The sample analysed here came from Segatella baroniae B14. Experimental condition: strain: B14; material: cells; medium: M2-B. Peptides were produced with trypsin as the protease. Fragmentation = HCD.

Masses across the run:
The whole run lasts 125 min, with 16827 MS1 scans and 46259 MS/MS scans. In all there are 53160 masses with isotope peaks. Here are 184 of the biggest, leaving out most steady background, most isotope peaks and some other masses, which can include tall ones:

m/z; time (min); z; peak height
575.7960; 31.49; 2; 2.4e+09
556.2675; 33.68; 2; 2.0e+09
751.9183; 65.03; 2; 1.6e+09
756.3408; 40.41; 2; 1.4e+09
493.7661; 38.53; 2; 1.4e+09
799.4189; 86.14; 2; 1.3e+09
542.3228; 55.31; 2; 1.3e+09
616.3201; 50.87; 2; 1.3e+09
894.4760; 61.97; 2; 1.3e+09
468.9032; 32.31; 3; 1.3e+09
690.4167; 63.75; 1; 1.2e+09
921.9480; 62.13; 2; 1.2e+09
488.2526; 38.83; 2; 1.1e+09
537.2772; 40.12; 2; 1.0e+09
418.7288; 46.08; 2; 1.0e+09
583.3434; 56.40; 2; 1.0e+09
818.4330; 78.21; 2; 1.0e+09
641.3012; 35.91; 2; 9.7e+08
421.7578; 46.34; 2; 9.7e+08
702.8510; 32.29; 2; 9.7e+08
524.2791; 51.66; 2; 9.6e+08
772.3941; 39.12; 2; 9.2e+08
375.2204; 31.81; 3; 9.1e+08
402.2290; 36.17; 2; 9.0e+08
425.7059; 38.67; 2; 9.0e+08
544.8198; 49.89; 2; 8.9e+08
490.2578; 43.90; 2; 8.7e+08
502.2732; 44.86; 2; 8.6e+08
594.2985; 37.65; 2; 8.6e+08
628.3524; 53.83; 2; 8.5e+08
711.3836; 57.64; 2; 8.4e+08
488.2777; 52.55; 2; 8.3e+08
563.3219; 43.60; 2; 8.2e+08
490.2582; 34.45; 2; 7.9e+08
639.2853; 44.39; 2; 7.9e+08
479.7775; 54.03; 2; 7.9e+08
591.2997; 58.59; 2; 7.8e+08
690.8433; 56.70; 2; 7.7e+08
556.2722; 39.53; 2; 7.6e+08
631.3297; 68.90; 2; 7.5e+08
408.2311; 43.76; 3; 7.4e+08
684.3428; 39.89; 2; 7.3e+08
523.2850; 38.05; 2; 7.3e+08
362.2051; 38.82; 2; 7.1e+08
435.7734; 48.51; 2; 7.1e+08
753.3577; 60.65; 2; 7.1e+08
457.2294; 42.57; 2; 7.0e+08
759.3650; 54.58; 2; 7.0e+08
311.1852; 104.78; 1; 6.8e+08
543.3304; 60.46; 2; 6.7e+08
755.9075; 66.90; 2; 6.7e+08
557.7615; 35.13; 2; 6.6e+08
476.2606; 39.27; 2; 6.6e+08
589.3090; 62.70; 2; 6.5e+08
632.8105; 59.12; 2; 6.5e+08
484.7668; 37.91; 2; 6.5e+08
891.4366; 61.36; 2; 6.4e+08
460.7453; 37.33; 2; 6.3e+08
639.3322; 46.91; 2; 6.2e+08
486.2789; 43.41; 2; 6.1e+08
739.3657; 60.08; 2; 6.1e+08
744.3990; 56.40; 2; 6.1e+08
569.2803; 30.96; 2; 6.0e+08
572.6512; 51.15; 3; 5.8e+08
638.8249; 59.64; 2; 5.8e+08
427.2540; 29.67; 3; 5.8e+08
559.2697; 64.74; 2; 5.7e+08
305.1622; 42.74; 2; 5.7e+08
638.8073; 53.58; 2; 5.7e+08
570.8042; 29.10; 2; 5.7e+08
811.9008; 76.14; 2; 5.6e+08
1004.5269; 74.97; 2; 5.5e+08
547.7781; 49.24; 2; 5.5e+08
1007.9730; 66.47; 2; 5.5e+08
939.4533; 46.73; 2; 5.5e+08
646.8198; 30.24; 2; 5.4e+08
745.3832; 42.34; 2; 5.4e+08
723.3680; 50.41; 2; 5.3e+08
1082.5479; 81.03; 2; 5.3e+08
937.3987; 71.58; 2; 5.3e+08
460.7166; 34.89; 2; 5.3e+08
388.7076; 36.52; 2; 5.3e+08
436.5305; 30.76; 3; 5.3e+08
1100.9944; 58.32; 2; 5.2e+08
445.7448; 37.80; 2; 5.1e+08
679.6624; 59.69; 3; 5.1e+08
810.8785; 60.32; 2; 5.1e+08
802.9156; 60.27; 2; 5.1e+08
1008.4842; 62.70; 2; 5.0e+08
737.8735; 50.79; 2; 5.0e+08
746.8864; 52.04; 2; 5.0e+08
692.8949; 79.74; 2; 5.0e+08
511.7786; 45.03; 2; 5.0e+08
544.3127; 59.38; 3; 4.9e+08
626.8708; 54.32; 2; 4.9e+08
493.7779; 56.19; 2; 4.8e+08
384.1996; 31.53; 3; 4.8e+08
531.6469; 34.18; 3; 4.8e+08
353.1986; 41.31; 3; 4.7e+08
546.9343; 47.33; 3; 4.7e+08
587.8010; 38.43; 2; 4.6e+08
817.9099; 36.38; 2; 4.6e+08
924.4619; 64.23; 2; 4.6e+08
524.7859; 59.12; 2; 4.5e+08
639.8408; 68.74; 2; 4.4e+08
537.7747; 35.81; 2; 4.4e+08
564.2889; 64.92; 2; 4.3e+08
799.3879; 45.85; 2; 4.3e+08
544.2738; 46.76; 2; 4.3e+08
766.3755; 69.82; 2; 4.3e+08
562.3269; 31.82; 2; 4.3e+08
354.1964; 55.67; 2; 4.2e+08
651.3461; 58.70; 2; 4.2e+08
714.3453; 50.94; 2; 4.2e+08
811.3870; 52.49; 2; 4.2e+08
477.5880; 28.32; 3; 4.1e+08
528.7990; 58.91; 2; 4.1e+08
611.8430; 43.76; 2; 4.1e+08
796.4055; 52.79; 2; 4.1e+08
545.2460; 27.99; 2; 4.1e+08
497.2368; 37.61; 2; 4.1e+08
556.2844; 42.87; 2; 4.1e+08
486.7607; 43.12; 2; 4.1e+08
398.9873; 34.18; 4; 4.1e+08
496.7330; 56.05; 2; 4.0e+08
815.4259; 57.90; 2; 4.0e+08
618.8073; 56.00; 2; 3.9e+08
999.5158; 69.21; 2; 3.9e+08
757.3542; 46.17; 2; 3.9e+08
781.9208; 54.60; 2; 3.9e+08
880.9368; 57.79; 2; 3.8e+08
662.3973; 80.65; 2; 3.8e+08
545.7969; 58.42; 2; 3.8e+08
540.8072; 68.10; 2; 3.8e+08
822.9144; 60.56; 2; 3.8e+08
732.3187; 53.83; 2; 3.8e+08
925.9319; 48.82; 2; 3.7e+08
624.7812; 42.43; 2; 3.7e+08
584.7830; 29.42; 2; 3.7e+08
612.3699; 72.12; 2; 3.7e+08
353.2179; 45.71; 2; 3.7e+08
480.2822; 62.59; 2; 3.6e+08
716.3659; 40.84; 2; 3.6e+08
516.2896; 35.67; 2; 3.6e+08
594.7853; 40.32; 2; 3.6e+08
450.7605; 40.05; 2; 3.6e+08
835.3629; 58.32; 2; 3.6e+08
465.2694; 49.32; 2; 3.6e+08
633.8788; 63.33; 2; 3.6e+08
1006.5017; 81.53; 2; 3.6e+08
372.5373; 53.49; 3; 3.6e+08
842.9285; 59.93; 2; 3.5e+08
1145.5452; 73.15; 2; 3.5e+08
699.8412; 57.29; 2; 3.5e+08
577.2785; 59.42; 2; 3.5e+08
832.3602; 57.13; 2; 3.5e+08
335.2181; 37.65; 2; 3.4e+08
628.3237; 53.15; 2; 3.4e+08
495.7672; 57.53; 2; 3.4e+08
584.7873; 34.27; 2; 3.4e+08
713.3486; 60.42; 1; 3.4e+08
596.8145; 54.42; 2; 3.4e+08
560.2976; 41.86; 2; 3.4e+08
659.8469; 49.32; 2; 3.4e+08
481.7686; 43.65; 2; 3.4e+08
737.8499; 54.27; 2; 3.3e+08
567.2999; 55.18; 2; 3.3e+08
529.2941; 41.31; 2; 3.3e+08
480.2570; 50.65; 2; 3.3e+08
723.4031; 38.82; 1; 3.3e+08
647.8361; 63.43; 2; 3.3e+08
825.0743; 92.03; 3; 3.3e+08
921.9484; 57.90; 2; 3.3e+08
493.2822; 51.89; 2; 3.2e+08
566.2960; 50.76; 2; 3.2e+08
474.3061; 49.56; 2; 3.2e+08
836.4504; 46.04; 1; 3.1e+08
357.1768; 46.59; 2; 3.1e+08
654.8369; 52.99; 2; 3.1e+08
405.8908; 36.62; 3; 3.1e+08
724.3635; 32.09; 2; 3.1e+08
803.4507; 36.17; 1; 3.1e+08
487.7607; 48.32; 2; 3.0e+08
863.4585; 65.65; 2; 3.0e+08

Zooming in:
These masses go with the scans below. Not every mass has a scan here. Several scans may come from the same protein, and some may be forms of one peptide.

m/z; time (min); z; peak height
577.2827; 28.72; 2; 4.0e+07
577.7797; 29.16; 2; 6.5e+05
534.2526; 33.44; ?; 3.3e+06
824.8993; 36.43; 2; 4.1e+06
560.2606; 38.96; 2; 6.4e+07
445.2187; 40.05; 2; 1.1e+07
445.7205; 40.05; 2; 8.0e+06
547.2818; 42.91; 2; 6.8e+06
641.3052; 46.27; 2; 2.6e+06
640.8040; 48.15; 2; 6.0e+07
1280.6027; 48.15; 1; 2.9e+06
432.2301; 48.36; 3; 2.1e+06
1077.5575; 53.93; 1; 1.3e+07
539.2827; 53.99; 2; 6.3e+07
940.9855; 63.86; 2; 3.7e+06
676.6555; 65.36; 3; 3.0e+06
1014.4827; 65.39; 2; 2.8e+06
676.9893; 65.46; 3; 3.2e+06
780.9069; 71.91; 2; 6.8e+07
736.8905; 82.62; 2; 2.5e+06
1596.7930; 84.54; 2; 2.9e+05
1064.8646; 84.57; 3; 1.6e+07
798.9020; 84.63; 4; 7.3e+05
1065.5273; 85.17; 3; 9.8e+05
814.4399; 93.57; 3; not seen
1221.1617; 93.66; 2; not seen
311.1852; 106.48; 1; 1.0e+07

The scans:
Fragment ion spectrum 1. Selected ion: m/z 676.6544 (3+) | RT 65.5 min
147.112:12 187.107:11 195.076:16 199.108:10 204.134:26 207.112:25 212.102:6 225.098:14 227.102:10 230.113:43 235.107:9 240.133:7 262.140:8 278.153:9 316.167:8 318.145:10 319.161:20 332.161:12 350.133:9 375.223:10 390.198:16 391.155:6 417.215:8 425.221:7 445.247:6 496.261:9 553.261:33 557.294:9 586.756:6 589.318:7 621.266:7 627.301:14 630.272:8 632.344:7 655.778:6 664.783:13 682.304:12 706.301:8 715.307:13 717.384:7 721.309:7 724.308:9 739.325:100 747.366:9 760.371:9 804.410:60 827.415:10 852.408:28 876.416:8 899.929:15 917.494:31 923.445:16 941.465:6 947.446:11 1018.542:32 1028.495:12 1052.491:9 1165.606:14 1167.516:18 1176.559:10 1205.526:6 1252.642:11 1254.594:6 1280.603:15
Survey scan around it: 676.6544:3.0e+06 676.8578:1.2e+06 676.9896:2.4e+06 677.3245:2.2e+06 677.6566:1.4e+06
Annotated peaks:
- 739.33: y7
- 230.11: b2
- 553.26: y5
- 852.41: y8
- 204.13: y2
- 207.11: int YA-28
- 319.16: y3
- 1167.52: y11
- 923.45: y9
- 390.20: y4
- 1280.60: y12
- 899.93: y16(2+)
- 682.30: y6
- 147.11: y1
- 187.11: y2-17
- 1176.56: b10
- 235.11: int YA
- 350.13: int GEY
- 1052.49: y10
- 760.37: y14-17(2+)
- 721.31: y7-18
- 212.10: b2-18
Candidate: TQFDQKLDEAIGEYADGK
Match confidence: 0.99
Probable co-eluting peptide: VSFTISQDVLDK [z=2] - y2 262.14, y3 375.22, y5 589.32, y7 804.41, y8 917.49, y9 1018.54, y10 1165.61, y11 1252.64

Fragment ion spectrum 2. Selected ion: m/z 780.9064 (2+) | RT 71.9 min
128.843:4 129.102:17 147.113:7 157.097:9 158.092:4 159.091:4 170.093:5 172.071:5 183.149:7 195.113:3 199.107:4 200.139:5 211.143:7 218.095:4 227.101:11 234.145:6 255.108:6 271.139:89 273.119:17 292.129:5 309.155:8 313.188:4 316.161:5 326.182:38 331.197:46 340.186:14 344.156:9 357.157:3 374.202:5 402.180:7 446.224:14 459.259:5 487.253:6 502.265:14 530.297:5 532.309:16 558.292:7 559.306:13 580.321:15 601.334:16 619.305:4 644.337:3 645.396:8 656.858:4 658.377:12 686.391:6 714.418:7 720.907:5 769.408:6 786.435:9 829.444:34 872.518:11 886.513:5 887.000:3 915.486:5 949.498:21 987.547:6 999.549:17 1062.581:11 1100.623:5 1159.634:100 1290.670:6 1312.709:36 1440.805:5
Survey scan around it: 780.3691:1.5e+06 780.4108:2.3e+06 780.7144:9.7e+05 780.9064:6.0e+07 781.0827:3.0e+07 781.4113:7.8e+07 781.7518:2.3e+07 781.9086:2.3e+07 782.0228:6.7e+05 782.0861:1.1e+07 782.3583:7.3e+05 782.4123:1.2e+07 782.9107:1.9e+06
Annotated peaks:
- 1159.63: y10
- 271.14: b3
- 331.20: y3
- 949.50: y8
- 129.10: a2
- 601.33: int PLYQV
- 580.32: y10(2+)
- 502.27: int PLYQ
- 446.22: y4
- 559.31: y5
- 658.38: y6
- 1062.58: y9
- 786.44: y7
- 157.10: b2
- 211.14: int PL
- 147.11: y1
- 714.42: int PLYQVL
- 183.15: int PL-28
- 402.18: b4
- 1290.67: y11
- 234.15: y2
- 769.41: y7-17
- 292.13: int YQ
- 172.07: int GN
- 313.19: y3-18
Candidate: VGNMPLYQVLDPSK
Match confidence: 0.99
Probable co-eluting peptide: ASNAPELFAKPDIDGGLIGGASLK [z=3] - b3 273.12, b4 344.16, y6 532.31, y7 645.40, y10 872.52, y11 987.55, y12 1100.62, y14 1312.71, y15 1440.81

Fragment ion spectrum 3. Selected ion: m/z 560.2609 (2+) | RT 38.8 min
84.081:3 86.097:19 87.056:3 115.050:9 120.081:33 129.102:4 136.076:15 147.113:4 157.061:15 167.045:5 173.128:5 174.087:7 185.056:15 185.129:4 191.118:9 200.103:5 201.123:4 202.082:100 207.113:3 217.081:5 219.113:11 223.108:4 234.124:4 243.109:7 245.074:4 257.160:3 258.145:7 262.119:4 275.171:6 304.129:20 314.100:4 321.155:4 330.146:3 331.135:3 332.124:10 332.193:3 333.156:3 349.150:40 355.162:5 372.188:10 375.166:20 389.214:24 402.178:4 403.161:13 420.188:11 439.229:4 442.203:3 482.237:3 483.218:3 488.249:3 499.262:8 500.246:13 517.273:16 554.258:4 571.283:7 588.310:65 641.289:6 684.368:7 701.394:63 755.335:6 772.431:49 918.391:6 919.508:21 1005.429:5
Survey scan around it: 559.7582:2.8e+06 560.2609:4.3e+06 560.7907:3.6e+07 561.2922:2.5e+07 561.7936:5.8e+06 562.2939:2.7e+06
Annotated peaks:
- 86.10: L/I immonium
- 136.08: Y immonium
- 918.39: y7
- 755.34: y6
- 641.29: y5
- 173.13: a2
- 1005.43: y8
- 439.23: y3
- 201.12: b2
- 554.26: y4
- 87.06: N immonium
Candidate: LSYNSDYTR picked at isotope +1
Match confidence: 0.90

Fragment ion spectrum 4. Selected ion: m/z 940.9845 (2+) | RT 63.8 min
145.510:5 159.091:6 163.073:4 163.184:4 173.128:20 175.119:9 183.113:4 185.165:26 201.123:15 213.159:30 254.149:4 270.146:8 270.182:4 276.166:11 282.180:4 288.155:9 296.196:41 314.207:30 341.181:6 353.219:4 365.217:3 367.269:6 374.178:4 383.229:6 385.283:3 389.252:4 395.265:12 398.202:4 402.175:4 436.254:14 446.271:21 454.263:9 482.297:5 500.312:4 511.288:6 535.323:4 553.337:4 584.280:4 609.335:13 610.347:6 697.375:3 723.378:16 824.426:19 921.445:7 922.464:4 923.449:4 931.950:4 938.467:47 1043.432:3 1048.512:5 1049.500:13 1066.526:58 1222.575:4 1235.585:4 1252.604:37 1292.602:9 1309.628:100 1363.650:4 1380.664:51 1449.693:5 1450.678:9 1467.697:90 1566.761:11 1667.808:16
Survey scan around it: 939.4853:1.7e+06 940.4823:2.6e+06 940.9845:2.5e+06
Annotated peaks:
- 1309.63: y11
- 1467.70: y13
- 1066.53: y9
- 1380.66: y12
- 938.47: y8
- 296.20: b3-18
- 1252.60: y10
- 314.21: b3
- 213.16: b2
- 185.17: a2
- 446.27: y4
- 173.13: int VT-28
- 824.43: y7
- 1667.81: y15
- 723.38: y6
- 201.12: int VT
- 609.34: y5
- 1049.50: y9-17
- 395.27: b4-18
- 276.17: y2
- 1566.76: y14
- 1450.68: y13-17
- 1292.60: y11-17
- 288.16: int TVS
- 175.12: y1
- 270.15: int TVS-18
- 921.45: y8-17
- 159.09: W immonium
- 482.30: b5-18
- 1449.69: y13-18
- 1048.51: y9-18
- 183.11: int VT-18
- 389.25: y3
- 402.18: int SAGW
- 500.31: b5
- 1235.59: y10-17
- 553.34: b6-18
Candidate: LVTVSAGWQNTNYGLTR picked at isotope +1
Match confidence: 0.99

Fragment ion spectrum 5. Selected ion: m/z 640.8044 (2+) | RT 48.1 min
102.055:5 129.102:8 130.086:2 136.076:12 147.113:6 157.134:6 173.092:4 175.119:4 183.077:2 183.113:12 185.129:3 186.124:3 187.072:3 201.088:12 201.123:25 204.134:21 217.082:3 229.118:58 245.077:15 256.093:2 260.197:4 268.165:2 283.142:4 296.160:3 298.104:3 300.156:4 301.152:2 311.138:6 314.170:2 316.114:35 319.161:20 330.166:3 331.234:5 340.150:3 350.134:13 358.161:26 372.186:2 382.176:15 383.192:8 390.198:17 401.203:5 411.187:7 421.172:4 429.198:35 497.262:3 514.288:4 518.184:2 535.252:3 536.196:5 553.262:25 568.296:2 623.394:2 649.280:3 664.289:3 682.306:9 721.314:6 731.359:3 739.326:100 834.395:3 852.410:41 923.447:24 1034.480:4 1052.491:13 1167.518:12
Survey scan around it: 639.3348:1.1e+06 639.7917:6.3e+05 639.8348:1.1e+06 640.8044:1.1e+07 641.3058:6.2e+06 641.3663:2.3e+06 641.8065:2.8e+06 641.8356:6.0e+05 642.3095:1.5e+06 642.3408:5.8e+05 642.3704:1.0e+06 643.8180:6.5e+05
Against scan 1, this peptide measures about 747.35 Da lighter. Recurring here: scan 1's y4, y5, y6, y7, y8, y9, y10 and y11.
Annotated peaks:
- 739.33: y7
- 229.12: b2
- 852.41: y8
- 429.20: b4
- 316.11: int DEA
- 358.16: b3
- 553.26: y5
- 201.12: a2
- 923.45: y9
- 204.13: y2
- 319.16: y3
- 390.20: y4
- 245.08: int DE
- 1052.49: y10
- 350.13: int GEY
- 201.09: int EA
- 136.08: Y immonium
- 1167.52: y11
- 682.31: y6
- 129.10: y1-18
- 411.19: b4-18
- 157.13: int AI-28
- 147.11: y1
- 721.31: y7-18
- 401.20: a4
- 102.06: E immonium
- 1034.48: y10-18
- 421.17: int GEYA
- 173.09: int EA-28
- 300.16: int IGE
- 187.07: int GE
- 296.16: int EAI-18
- 186.12: y2-18
- 298.10: int DEA-18
- 330.17: a3
- 185.13: int AI
- 217.08: int DE-28
- 340.15: b3-18
- 535.25: y5-18
- 664.29: y6-18
- 834.40: y8-18
- 130.09: y1-17
- 314.17: int EAI
- 183.08: int EA-18
- 301.15: y3-18
- 372.19: y4-18
Candidate: LDEAIGEYADGK
Match confidence: 0.99

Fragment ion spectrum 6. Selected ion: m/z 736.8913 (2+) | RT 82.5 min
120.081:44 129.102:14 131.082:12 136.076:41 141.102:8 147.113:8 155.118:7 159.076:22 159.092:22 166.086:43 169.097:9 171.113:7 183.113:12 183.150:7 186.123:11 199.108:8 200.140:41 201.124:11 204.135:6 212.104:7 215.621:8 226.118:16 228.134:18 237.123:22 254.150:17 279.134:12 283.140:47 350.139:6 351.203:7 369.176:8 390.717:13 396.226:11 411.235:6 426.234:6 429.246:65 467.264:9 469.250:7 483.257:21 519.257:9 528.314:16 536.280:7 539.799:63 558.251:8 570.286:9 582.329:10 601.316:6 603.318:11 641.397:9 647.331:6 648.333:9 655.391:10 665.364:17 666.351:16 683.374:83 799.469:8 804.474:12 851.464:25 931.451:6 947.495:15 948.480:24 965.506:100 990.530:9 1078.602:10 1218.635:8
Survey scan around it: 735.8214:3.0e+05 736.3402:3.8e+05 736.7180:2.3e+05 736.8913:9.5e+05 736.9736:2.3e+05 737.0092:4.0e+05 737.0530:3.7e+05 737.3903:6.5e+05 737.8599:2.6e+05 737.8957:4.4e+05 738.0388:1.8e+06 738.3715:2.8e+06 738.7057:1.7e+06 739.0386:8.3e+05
Annotated peaks:
- 965.51: b10
- 683.37: b7
- 283.14: int PAN
- 120.08: F immonium
- 166.09: y1
- 851.46: b9
- 948.48: b10-17
- 237.12: y2
- 665.36: b7-18
- 666.35: b7-17
- 947.50: b10-18
- 396.23: int NLPA
- 582.33: int PSIGNL
- 467.26: int PANLA
- 570.29: b6
- 199.11: b2
- 171.11: a2
Candidate: TPSIGNLPANLASAF
Match confidence: 0.99

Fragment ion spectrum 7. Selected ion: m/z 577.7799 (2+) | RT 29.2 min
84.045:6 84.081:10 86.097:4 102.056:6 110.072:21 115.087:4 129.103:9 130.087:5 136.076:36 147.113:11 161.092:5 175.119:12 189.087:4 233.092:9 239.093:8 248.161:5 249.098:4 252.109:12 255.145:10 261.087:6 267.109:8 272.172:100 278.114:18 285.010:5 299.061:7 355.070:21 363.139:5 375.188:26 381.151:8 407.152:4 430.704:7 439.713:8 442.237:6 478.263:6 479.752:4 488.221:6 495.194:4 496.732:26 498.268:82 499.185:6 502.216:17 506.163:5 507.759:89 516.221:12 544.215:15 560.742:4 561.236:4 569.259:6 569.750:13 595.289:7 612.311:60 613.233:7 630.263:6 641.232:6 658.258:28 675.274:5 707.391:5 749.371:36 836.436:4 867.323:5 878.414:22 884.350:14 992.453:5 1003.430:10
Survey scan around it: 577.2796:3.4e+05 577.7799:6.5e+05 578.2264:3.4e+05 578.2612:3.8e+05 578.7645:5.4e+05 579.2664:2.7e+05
Annotated peaks:
- 147.11: y1
- 84.08: K-17 immonium
- 129.10: y1-18
- 102.06: E immonium
- 84.05: E-18 immonium
- 161.09: a2
- 248.16: y2
- 130.09: y1-17
- 707.39: y7
- 86.10: L/I immonium
- 836.44: y8
- 189.09: b2
Candidate: TSEESTLGTTK picked at isotope +1
Match confidence: 0.70

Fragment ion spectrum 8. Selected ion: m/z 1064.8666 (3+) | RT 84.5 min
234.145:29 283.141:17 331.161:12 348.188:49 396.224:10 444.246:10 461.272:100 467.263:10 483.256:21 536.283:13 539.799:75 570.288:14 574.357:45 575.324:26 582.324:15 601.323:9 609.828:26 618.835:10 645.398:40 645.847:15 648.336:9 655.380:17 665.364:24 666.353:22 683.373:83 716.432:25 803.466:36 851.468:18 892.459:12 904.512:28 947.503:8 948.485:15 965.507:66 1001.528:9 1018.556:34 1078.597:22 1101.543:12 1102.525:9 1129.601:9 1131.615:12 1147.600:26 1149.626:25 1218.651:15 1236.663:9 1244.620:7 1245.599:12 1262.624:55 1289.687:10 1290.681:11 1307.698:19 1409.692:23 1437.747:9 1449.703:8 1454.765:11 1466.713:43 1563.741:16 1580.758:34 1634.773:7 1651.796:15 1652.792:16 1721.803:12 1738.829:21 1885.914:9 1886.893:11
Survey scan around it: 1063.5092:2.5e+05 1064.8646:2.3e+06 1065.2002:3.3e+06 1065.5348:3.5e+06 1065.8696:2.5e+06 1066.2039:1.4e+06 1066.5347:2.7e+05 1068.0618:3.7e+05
Relative to scan 6, the neutral mass is about 1719.81 Da heavier. The peaks in common include that scan's b6, b7, b9 and b10.
Annotated peaks:
- 461.27: y4
- 683.37: b7
- 965.51: b10
- 1262.62: y12
- 348.19: y3
- 574.36: y5
- 1466.71: y14
- 645.40: y6
- 803.47: y8
- 1580.76: y15
- 1018.56: y10
- 234.15: y2
- 904.51: y9
- 1147.60: y11
- 716.43: y7
- 1149.63: b12
- 665.36: b7-18
- 1409.69: y13
- 666.35: b7-17
- 1078.60: b11
- 1738.83: y17
- 1307.70: b14
- 851.47: b9
- 283.14: int PAN
- 655.38: a7
- 1652.79: y16 M+1
- 1563.74: y15-17
- 1218.65: b13-18
- 1651.80: y16
- 948.49: b10-17
- 582.32: int PSIGNL
- 570.29: b6
- 1721.80: y17-17
- 1131.62: b12-18
- 331.16: y3-17
- 1245.60: y12-17
- 1290.68: b14-17
- 1454.77: b15
- 1289.69: b14-18
- 396.22: int NLPA
- 444.25: y4-17
- 467.26: int PANLA
- 1236.66: b13
- 1001.53: y10-17
- 1437.75: b15-17
- 947.50: b10-18
- 1634.77: y16-17
- 1244.62: y12-18
Candidate: TPSIGNLPANLASAFSANGFDENTSAAILNSK
Match confidence: 0.98

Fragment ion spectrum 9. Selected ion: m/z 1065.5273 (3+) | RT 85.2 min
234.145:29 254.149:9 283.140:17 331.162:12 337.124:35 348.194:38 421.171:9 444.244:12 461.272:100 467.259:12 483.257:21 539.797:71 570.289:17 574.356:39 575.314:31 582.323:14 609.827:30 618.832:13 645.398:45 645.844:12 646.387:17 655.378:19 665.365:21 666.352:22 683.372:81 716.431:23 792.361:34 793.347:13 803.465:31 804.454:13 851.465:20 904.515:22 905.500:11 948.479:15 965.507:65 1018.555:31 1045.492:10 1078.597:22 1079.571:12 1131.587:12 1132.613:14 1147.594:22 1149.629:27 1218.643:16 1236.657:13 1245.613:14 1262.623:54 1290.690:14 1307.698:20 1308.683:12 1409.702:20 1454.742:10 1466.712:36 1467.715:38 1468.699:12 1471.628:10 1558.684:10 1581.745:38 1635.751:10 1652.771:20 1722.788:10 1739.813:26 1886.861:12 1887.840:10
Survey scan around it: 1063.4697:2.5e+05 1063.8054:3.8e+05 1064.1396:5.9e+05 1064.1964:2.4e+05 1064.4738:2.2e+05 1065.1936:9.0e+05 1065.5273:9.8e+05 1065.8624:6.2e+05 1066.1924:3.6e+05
Annotated peaks:
- 461.27: y4
- 683.37: b7
- 965.51: b10
- 1262.62: y12
- 645.40: y6
- 574.36: y5
- 1467.72: y14 M+1
- 348.19: y3
- 1581.75: y15
- 1466.71: y14
- 1018.56: y10
- 803.47: y8
- 234.15: y2
- 1149.63: b12
- 1739.81: y17
- 716.43: y7
- 904.52: y9
- 666.35: b7-17
- 1078.60: b11
- 1147.59: y11
- 665.37: b7-18
- 851.47: b9
- 1652.77: y16
- 1409.70: y13
- 1307.70: b14
- 655.38: a7
- 283.14: int PAN
- 570.29: b6
- 1218.64: b13-18
- 948.48: b10-17
- 1132.61: b12-17
- 582.32: int PSIGNL
- 1245.61: y12-17
- 1236.66: b13
- 1886.86: y18
- 444.24: y4-17
- 467.26: int PANLA
- 331.16: y3-17
- 1635.75: y16-17
- 1722.79: y17-17
- 421.17: int FSAN[Deamidated]
Candidate: TPSIGNLPANLASAFSAN[Deamidated]GFDENTSAAILNSK picked at isotope +1
Match confidence: 0.90

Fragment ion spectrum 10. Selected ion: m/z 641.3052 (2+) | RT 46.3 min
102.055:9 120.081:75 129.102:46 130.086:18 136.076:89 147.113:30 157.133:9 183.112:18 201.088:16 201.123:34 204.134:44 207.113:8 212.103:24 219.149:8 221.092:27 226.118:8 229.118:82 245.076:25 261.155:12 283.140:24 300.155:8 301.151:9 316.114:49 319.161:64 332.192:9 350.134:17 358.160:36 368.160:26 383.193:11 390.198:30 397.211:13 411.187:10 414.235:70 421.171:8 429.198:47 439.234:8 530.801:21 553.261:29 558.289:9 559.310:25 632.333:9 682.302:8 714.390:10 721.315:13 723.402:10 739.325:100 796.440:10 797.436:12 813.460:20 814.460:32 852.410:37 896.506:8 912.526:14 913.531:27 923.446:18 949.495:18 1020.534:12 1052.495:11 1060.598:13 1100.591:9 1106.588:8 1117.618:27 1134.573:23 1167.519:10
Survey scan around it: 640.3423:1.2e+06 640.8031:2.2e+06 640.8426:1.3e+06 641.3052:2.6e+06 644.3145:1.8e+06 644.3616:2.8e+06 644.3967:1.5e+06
Annotated peaks:
- 739.33: y7
- 136.08: Y immonium
- 229.12: b2
- 319.16: y3
- 316.11: int DEA
- 429.20: b4
- 129.10: y1-18
- 204.13: y2
- 852.41: y8
- 358.16: b3
- 201.12: a2
- 390.20: y4
- 147.11: y1
- 553.26: y5
- 245.08: int DE
- 130.09: y1-17
- 923.45: y9
- 350.13: int GEY
- 201.09: int EA
- 721.32: y7-18
- 1052.50: y10
- 1167.52: y11
- 411.19: b4-18
- 102.06: E immonium
- 301.15: y3-18
- 421.17: int GEYA
- 682.30: y6
- 300.16: int IGE
Candidate: LDEAIGEYADGK picked at isotope +1
Match confidence: 0.99

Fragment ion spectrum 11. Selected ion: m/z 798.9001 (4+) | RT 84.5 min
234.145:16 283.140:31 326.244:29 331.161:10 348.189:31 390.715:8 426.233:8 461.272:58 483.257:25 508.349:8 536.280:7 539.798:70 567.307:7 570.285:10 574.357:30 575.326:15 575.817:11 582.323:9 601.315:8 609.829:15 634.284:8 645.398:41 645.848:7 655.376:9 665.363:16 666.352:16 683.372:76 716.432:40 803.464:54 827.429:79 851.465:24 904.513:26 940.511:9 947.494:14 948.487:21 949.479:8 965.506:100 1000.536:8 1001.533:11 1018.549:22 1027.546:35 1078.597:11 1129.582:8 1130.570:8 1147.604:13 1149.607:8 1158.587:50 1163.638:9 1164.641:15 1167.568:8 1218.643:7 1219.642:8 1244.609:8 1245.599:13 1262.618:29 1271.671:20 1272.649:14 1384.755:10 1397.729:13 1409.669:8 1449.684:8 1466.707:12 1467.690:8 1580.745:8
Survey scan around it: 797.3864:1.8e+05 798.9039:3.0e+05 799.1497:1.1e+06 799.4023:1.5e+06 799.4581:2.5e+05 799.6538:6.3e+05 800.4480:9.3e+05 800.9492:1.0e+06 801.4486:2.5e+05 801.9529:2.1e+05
The same neutral mass as scan 8, in a different charge state and at about the same time. Shared peaks include that scan's y8, y9, y10, y11, y12, y13, y14 and y15.
Annotated peaks:
- 965.51: b10
- 683.37: b7
- 461.27: y4
- 803.46: y8
- 645.40: y6
- 716.43: y7
- 283.14: int PAN
- 348.19: y3
- 574.36: y5
- 1262.62: y12
- 904.51: y9
- 851.47: b9
- 1018.55: y10
- 948.49: b10-17
- 665.36: b7-18
- 234.15: y2
- 666.35: b7-17
- 947.49: b10-18
- 1245.60: y12-17
- 1147.60: y11
- 1466.71: y14
- 1001.53: y10-17
- 1078.60: b11
- 570.29: b6
- 331.16: y3-17
- 582.32: int PSIGNL
- 655.38: a7
- 1580.75: y15
- 1130.57: y11-17
- 1000.54: y10-18
- 1219.64: b13-17
- 1409.67: y13
- 1244.61: y12-18
- 1129.58: y11-18
- 1149.61: b12
- 1449.68: y14-17
- 1218.64: b13-18
Candidate: TPSIGNLPANLASAFSANGFDENTSAAILNSK
Match confidence: 0.99

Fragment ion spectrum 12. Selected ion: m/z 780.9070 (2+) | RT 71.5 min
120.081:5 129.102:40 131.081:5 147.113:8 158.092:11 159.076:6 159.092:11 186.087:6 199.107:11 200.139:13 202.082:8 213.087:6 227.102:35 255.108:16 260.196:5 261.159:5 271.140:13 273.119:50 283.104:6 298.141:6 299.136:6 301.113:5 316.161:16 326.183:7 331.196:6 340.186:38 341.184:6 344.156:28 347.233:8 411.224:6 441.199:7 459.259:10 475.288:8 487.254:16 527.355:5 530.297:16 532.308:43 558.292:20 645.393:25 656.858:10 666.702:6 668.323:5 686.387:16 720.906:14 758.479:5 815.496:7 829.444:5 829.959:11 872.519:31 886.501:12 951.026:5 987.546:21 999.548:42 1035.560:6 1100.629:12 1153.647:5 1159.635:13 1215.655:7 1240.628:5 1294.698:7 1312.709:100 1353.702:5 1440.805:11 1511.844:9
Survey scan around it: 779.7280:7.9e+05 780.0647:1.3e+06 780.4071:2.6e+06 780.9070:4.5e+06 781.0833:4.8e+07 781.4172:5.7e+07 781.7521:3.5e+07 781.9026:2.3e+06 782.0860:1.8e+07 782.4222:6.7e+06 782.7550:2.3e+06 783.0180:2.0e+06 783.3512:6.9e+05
Same precursor as scan 2 and at about the same time. The peaks in common include that scan's b3, y1, y3 and y10.
Annotated peaks:
- 129.10: a2
- 1159.64: y10
- 271.14: b3
- 147.11: y1
- 331.20: y3
Candidate: VGNMPLYQVLDPSK
Match confidence: 0.90
Probable co-eluting peptide: ASNAPELFAKPDIDGGLIGGASLK [z=3] - b2 159.08, y2 260.20, b3 273.12, b4 344.16, y5 475.29, y6 532.31, y7 645.39, y8 758.48, y9 815.50, y10 872.52, y11 987.55, y12 1100.63, y13 1215.66, y14 1312.71, y15 1440.81, y16 1511.84

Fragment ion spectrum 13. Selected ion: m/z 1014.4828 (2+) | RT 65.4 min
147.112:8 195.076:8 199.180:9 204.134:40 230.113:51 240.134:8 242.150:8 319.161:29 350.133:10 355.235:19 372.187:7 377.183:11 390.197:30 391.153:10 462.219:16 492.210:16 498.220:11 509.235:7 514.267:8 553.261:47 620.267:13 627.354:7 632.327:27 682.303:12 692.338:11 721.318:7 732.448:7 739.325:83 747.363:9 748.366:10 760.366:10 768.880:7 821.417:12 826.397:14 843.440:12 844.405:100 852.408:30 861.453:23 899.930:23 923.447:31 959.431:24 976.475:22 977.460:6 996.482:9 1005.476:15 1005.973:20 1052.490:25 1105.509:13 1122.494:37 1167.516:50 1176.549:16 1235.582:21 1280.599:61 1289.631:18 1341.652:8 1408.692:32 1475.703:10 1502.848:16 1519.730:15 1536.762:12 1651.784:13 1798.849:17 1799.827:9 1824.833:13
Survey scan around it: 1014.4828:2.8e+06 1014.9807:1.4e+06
Same neutral mass as scan 1, at another charge and at about the same time. Recurring here: that scan's y6, y7, y8, y9, y10, y11, y12 and y16(2+).
Annotated peaks:
- 739.33: y7
- 1280.60: y12
- 230.11: b2
- 1167.52: y11
- 553.26: y5
- 204.13: y2
- 1408.69: y13
- 923.45: y9
- 390.20: y4
- 852.41: y8
- 319.16: y3
- 1052.49: y10
- 861.45: b7
- 899.93: y16(2+)
- 976.48: b8
- 1005.97: precursor-17(2+)
- 1289.63: b11
- 1798.85: y16
- 492.21: b4
- 1176.55: b10
- 1005.48: precursor-18(2+)
- 1519.73: y14-17
- 826.40: y15(2+)
- 1105.51: b9
- 1651.78: y15
- 1824.83: b16
- 620.27: b5
- 843.44: b7-18
- 682.30: y6
- 1536.76: y14
- 377.18: b3
- 748.37: b6
- 1475.70: b13
- 350.13: int GEY
- 760.37: y14-17(2+)
- 242.15: int AIG
- 147.11: y1
- 721.32: y7-18
- 372.19: y4-18
- 768.88: y14(2+)
Candidate: TQFDQKLDEAIGEYADGK
Match confidence: 0.99

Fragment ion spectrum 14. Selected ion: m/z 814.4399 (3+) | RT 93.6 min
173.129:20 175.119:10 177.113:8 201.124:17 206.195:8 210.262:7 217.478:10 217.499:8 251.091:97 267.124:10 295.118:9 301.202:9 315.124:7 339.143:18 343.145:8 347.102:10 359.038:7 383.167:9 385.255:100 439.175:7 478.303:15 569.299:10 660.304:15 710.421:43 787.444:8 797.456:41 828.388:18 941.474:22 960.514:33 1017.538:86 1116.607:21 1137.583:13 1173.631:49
Annotated peaks:
- 385.26: y3
- 1017.54: y9
- 1173.63: y11
- 710.42: y6
- 797.46: y7
- 960.51: y8
- 941.47: b9
- 1116.61: y10
- 173.13: a2
- 828.39: b8
- 201.12: b2
- 660.30: b6
- 347.10: int AC[Carbamidomethyl]D
- 175.12: y1
Candidate: SIAC[Carbamidomethyl]DIPALLTLGVGYSPIDPLR
Match confidence: 0.99

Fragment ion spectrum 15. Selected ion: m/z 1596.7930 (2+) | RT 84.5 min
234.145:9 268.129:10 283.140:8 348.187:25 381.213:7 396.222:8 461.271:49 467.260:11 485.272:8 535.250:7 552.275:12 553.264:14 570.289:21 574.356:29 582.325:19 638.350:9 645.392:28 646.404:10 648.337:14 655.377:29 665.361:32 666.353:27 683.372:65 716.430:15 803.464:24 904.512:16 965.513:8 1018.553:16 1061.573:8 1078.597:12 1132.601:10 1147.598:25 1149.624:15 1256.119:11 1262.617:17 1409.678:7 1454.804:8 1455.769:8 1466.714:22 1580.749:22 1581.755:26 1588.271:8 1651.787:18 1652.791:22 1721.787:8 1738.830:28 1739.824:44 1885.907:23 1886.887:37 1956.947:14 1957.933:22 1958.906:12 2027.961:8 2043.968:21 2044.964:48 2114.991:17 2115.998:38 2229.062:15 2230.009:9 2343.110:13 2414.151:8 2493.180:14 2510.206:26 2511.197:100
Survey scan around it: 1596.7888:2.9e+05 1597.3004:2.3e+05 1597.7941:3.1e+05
The same neutral mass as scan 11, in a different charge state and at about the same time. Shared peaks include that scan's y8, y9, y10, y11, y12, y13, y14 and y15.
Annotated peaks:
- 683.37: b7
- 461.27: y4
- 2044.96: y20 M+1
- 1739.82: y17 M+1
- 2116.00: y21 M+1
- 665.36: b7-18
- 574.36: y5
- 655.38: a7
- 645.39: y6
- 1738.83: y17
- 666.35: b7-17
- 1581.76: y15 M+1
- 2510.21: y25
- 348.19: y3
- 1147.60: y11
- 803.46: y8
- 1885.91: y18
- 1580.75: y15
- 1957.93: y19 M+1
- 1466.71: y14
- 1652.79: y16 M+1
- 570.29: b6
- 2043.97: y20
- 582.33: int PSIGNL
- 1651.79: y16
- 2114.99: y21
- 1262.62: y12
- 904.51: y9
- 1018.55: y10
- 1149.62: b12
- 716.43: y7
- 2493.18: y25-17
- 1956.95: y19
- 553.26: b6-17
- 552.28: b6-18
- 1078.60: b11
- 467.26: int PANLA
- 1132.60: b12-17
- 268.13: b3-18
- 234.15: y2
- 396.22: int NLPA
- 965.51: b10
- 1061.57: b11-17
- 1588.27: precursor-17(2+)
- 283.14: int PAN
- 2027.96: b21-18
- 1721.79: y17-17
- 381.21: b4-18
- 1409.68: y13
Candidate: TPSIGNLPANLASAFSANGFDENTSAAILNSK
Match confidence: 0.99

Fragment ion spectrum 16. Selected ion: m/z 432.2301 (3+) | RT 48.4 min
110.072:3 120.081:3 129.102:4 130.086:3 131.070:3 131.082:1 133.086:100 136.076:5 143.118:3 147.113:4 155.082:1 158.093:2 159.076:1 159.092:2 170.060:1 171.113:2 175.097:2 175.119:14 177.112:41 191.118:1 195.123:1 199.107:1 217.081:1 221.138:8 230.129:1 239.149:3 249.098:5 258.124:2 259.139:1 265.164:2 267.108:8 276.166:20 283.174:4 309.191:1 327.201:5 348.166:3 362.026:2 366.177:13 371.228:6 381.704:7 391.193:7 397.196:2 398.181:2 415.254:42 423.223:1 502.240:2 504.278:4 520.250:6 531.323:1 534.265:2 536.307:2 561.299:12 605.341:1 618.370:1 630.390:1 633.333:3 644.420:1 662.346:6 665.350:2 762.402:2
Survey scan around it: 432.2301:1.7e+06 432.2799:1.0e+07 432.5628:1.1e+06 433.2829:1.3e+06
Annotated peaks:
- 276.17: y2
- 175.12: y1
- 366.18: b3
- 561.30: y5
- 267.11: b2
- 391.19: y3
- 520.25: b5
- 662.35: y6
- 249.10: b2-18
- 504.28: y4
- 348.17: b3-18
- 110.07: H immonium
- 633.33: b6
- 502.24: b5-18
- 158.09: y1-17
- 259.14: y2-17
- 605.34: a6
Candidate: EHVPGITGIDTR
Match confidence: 0.99

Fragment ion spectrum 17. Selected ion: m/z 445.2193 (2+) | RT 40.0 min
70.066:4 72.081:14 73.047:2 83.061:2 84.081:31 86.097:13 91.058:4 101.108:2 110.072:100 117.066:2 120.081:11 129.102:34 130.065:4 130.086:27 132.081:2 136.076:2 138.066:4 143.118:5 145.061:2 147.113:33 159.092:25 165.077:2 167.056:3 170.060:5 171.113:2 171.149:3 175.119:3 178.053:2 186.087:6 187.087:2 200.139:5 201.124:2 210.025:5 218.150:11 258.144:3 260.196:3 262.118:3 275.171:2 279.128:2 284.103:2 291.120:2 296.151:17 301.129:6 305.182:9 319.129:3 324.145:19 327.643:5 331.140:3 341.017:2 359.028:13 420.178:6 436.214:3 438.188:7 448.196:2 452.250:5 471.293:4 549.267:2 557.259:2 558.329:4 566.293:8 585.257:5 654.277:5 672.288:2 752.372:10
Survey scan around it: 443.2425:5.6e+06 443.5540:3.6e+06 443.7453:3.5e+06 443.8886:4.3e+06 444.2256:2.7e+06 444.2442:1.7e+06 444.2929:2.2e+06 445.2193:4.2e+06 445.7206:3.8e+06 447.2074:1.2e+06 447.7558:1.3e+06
Annotated peaks:
- 110.07: H immonium
- 129.10: y1-18
- 147.11: y1
- 84.08: K-17 immonium
- 130.09: y1-17
- 159.09: W immonium
- 324.15: b2
- 296.15: a2
- 218.15: y2
- 120.08: F immonium
- 752.37: y6
- 305.18: y3
- 566.29: y5
- 438.19: b3
- 301.13: int WN
- 420.18: b3-18
- 327.64: b5-18(2+)
- 452.25: y4
- 200.14: y2-18
- 585.26: b4
- 654.28: b5-18
- 262.12: int NF
- 436.21: precursor-18(2+)
- 557.26: a4
- 448.20: int WNF
- 672.29: b5
- 201.12: y2-17
- 101.11: K immonium
- 549.27: y5-17
Candidate: HWNFSAK
Match confidence: 0.99

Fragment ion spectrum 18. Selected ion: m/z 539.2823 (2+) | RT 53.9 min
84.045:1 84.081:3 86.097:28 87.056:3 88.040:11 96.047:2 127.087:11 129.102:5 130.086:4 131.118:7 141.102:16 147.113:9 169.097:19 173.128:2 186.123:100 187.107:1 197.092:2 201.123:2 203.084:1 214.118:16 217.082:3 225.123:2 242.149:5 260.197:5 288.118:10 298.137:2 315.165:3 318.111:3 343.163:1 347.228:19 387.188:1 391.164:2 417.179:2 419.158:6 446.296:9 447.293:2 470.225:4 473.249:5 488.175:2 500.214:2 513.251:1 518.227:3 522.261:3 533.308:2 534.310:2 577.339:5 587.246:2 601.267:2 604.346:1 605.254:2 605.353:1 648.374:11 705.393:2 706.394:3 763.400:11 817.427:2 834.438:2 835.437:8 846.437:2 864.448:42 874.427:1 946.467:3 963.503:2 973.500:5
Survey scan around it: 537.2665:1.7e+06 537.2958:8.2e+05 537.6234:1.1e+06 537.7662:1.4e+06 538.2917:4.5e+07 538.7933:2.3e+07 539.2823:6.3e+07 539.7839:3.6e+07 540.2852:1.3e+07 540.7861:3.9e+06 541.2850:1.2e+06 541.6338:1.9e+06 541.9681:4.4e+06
Annotated peaks:
- 186.12: a2
- 864.45: y8
- 86.10: L/I immonium
- 347.23: y3
- 169.10: int VS-18
- 214.12: b2
- 763.40: y7
- 648.37: y6
- 88.04: D immonium
- 288.12: int TDA
- 147.11: y1
- 446.30: y4
- 419.16: int TDAM
- 260.20: y2
- 577.34: y5
- 129.10: y1-18
- 130.09: y1-17
- 87.06: a1
- 84.08: K-17 immonium
- 315.17: b3
- 318.11: int DAM
- 217.08: int TD
- 173.13: int VT-28
- 846.44: y8-18
- 197.09: b2-17
- 201.12: int VT
- 417.18: int DAMV
- 298.14: b3-17
- 187.11: int VS
- 203.08: int AM
- 387.19: int VTDA
Candidate: NVTDAMVSLK
Match confidence: 0.99
Probable co-eluting peptide: IQETASWLK [z=2] - b2 242.15, y4 533.31, y5 604.35, y6 705.39, y7 834.44

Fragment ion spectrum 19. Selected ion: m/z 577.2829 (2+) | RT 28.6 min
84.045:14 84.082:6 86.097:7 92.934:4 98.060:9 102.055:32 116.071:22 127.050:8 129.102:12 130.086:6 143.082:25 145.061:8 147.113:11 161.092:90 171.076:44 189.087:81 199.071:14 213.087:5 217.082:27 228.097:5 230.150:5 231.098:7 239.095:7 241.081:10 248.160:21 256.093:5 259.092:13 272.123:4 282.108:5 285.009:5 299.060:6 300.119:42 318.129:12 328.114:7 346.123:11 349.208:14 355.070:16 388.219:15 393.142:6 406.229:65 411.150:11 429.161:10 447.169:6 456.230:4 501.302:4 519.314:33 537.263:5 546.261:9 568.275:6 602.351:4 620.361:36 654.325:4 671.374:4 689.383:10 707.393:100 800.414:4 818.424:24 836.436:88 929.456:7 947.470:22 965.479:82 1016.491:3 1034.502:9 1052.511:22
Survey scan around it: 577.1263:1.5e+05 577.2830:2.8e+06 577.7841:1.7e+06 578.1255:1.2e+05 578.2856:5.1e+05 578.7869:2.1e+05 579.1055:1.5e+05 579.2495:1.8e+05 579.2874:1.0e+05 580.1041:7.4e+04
Annotated peaks:
- 707.39: y7
- 161.09: a2
- 836.44: y8
- 965.48: y9
- 189.09: b2
- 406.23: y4
- 171.08: b2-18
- 300.12: b3-18
- 620.36: y6
- 519.31: y5
- 102.06: E immonium
- 217.08: int SE
- 818.42: y8-18
- 947.47: y9-18
- 1052.51: y10
- 248.16: y2
- 388.22: y4-18
- 199.07: int SE-18
- 84.05: E-18 immonium
- 349.21: y3
- 259.09: int EE
- 318.13: b3
- 129.10: y1-18
- 147.11: y1
- 346.12: int SEE
- 689.38: y7-18
- 241.08: int EE-18
- 429.16: b4-18
- 1034.50: y10-18
- 328.11: int SEE-18
- 231.10: int EE-28
- 86.10: L/I immonium
- 130.09: y1-17
- 84.08: K-17 immonium
- 568.28: precursor-18(2+)
- 447.17: b4
- 230.15: y2-18
- 501.30: y5-18
- 602.35: y6-18
Candidate: TSEESTLGTTK
Match confidence: 0.99

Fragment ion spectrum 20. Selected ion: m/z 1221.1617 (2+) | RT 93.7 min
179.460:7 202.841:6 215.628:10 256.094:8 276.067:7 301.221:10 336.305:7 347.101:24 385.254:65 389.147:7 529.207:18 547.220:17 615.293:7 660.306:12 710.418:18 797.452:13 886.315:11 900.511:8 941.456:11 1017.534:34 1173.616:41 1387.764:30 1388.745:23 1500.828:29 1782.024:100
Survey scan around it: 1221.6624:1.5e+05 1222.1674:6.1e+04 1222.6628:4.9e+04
Same neutral mass as scan 14, at another charge and at about the same time. The peaks in common include that scan's b6, y3, y6, y7, y9 and y11.
Annotated peaks:
- 1782.02: y17
- 385.25: y3
- 1173.62: y11
- 1017.53: y9
- 1387.76: y13
- 1500.83: y14
- 347.10: int AC[Carbamidomethyl]D
- 529.21: b5-18
- 710.42: y6
- 547.22: b5
- 797.45: y7
- 660.31: b6
- 276.07: int C[Carbamidomethyl]D
- 389.15: int C[Carbamidomethyl]DI
Candidate: SIAC[Carbamidomethyl]DIPALLTLGVGYSPIDPLR
Match confidence: 0.90

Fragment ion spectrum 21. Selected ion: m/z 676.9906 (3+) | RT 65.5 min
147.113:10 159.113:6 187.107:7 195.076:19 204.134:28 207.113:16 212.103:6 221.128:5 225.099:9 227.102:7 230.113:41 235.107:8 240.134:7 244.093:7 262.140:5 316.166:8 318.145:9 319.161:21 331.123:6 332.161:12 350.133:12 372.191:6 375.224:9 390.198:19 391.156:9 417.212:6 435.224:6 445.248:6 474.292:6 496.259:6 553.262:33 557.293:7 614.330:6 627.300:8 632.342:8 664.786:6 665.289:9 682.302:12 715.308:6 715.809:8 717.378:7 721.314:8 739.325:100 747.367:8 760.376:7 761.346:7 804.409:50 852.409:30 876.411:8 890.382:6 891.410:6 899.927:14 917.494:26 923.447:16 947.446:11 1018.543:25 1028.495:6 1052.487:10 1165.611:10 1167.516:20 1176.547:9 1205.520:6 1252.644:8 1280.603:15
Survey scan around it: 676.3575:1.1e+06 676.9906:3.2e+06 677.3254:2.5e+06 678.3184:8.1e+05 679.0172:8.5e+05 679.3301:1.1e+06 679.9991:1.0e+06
Annotated peaks:
- 739.33: y7
- 230.11: b2
- 553.26: y5
- 852.41: y8
- 204.13: y2
- 319.16: y3
- 1167.52: y11
- 390.20: y4
- 207.11: int YA-28
- 923.45: y9
- 1280.60: y12
- 899.93: y16(2+)
- 350.13: int GEY
- 682.30: y6
- 147.11: y1
- 1052.49: y10
- 1176.55: b10
- 235.11: int YA
- 721.31: y7-18
- 187.11: y2-17
- 244.09: int DQ
- 212.10: b2-18
- 891.41: y16-17(2+)
- 372.19: y4-18
Candidate: TQFDQKLDEAIGEYADGK picked at isotope +1
Match confidence: 0.99

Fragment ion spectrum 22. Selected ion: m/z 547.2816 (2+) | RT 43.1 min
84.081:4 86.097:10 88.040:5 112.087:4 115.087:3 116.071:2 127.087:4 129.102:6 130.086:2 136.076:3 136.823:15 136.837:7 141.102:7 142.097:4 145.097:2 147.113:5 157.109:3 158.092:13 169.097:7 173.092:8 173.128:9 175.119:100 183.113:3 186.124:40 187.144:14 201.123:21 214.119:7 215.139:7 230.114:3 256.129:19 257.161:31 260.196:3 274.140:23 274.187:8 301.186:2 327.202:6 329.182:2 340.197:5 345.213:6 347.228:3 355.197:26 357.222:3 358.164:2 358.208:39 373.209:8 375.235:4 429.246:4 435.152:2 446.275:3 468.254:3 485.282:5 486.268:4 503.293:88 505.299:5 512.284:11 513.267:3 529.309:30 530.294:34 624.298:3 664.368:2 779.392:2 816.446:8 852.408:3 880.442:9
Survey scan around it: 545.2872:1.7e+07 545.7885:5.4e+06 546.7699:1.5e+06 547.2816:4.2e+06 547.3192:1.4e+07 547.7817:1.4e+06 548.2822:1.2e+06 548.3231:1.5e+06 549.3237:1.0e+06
Compared with scan 18, this peptide measures about 16.00 Da heavier. Recurring here: scan 18's b2, y1, y2 and y3. Moved by the same mass: that scan's y6 to 664.37, y7 to 779.39, y8 to 880.44.
Annotated peaks:
- 186.12: a2
- 86.10: L/I immonium
- 880.44: y8
- 816.45: y8-64
- 214.12: b2
- 129.10: y1-18
- 88.04: D immonium
- 147.11: y1
- 84.08: K-17 immonium
- 347.23: y3
- 260.20: y2
- 779.39: y7
- 130.09: y1-17
- 664.37: y6
Candidate: NVTDAM[Oxidation]VSLK
Match confidence: 0.90

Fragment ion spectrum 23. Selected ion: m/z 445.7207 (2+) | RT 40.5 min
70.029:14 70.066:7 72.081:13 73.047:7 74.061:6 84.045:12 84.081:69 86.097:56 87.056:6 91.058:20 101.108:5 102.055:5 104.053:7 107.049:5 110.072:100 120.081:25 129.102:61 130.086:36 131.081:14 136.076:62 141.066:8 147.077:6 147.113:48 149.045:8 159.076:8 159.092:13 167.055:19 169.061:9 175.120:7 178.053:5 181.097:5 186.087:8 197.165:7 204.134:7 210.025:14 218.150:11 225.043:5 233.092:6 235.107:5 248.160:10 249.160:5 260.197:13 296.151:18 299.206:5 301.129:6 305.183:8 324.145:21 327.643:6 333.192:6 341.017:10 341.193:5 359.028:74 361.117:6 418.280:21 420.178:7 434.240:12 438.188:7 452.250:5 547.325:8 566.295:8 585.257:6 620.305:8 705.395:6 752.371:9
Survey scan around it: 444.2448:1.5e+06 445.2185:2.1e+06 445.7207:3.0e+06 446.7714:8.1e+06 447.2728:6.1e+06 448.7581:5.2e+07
Annotated peaks:
- 110.07: H immonium
- 84.08: K-17 immonium
- 129.10: y1-18
- 147.11: y1
- 130.09: y1-17
- 120.08: F immonium
- 324.15: b2
- 296.15: a2
- 159.09: W immonium
- 434.24: y4-18
- 218.15: y2
- 752.37: y6
- 566.30: y5
- 305.18: y3
- 438.19: b3
- 420.18: b3-18
- 87.06: N immonium
- 327.64: b5-18(2+)
- 585.26: b4
- 452.25: y4
- 101.11: K immonium
Candidate: HWNFSAK picked at isotope +1
Match confidence: 0.99

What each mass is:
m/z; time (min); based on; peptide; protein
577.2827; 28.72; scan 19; TSEESTLGTTK; Outer membrane protein transport protein (Ompp1/fadl/todx) (D8DU37)
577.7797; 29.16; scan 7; TSEESTLGTTK picked at isotope +1 (uncertain); Outer membrane protein transport protein (Ompp1/fadl/todx) (D8DU37), if the peptide is right
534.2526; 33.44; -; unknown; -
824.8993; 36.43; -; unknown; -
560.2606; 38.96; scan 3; LSYNSDYTR picked at isotope +1; Outer membrane protein transport protein (Ompp1/fadl/todx) (D8DU37)
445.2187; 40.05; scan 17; HWNFSAK; Outer membrane protein transport protein (Ompp1/fadl/todx) (D8DU37)
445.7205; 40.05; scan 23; HWNFSAK picked at isotope +1; Outer membrane protein transport protein (Ompp1/fadl/todx) (D8DU37)
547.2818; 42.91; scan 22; NVTDAM[Oxidation]VSLK; Outer membrane protein transport protein (Ompp1/fadl/todx) (D8DU37)
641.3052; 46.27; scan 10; LDEAIGEYADGK picked at isotope +1; Outer membrane protein transport protein (Ompp1/fadl/todx) (D8DU37)
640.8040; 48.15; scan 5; LDEAIGEYADGK; Outer membrane protein transport protein (Ompp1/fadl/todx) (D8DU37)
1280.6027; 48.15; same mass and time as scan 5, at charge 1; LDEAIGEYADGK; Outer membrane protein transport protein (Ompp1/fadl/todx) (D8DU37)
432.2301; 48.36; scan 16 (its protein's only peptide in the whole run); EHVPGITGIDTR; carA (rests on one peptide)
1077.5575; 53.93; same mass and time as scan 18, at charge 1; NVTDAMVSLK; Outer membrane protein transport protein (Ompp1/fadl/todx) (D8DU37)
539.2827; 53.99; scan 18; NVTDAMVSLK; Outer membrane protein transport protein (Ompp1/fadl/todx) (D8DU37)
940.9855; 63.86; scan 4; LVTVSAGWQNTNYGLTR picked at isotope +1; Outer membrane protein transport protein (Ompp1/fadl/todx) (D8DU37)
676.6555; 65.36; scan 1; TQFDQKLDEAIGEYADGK; Outer membrane protein transport protein (Ompp1/fadl/todx) (D8DU37)
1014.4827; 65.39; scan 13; TQFDQKLDEAIGEYADGK; Outer membrane protein transport protein (Ompp1/fadl/todx) (D8DU37)
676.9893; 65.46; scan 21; TQFDQKLDEAIGEYADGK picked at isotope +1; Outer membrane protein transport protein (Ompp1/fadl/todx) (D8DU37)
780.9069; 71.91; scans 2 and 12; VGNMPLYQVLDPSK; Outer membrane protein transport protein (Ompp1/fadl/todx) (D8DU37)
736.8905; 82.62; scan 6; TPSIGNLPANLASAF; Outer membrane protein transport protein (Ompp1/fadl/todx) (D8DU37)
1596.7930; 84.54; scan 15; TPSIGNLPANLASAFSANGFDENTSAAILNSK; Outer membrane protein transport protein (Ompp1/fadl/todx) (D8DU37)
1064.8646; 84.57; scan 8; TPSIGNLPANLASAFSANGFDENTSAAILNSK; Outer membrane protein transport protein (Ompp1/fadl/todx) (D8DU37)
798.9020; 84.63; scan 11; TPSIGNLPANLASAFSANGFDENTSAAILNSK; Outer membrane protein transport protein (Ompp1/fadl/todx) (D8DU37)
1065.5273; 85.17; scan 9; TPSIGNLPANLASAFSAN[Deamidated]GFDENTSAAILNSK picked at isotope +1; Outer membrane protein transport protein (Ompp1/fadl/todx) (D8DU37)
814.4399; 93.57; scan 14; SIAC[Carbamidomethyl]DIPALLTLGVGYSPIDPLR; Outer membrane protein transport protein (Ompp1/fadl/todx) (D8DU37)
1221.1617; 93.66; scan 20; SIAC[Carbamidomethyl]DIPALLTLGVGYSPIDPLR; Outer membrane protein transport protein (Ompp1/fadl/todx) (D8DU37)
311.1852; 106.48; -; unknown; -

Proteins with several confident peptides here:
- Scans 1, 2, 3, 4, 5, 6, 8, 9, 10, 11, 12, 13, 14, 15, 17, 18, 19, 20, 21, 22 and 23: 11 peptides of Outer membrane protein transport protein (Ompp1/fadl/todx) (PBR_2302, D8DU37, Segatella baroniae). These scans cover residues 240-253, 282-288, 305-387, 428-444 and 487-506 of its 519 residues. Scan 7 may belong here too.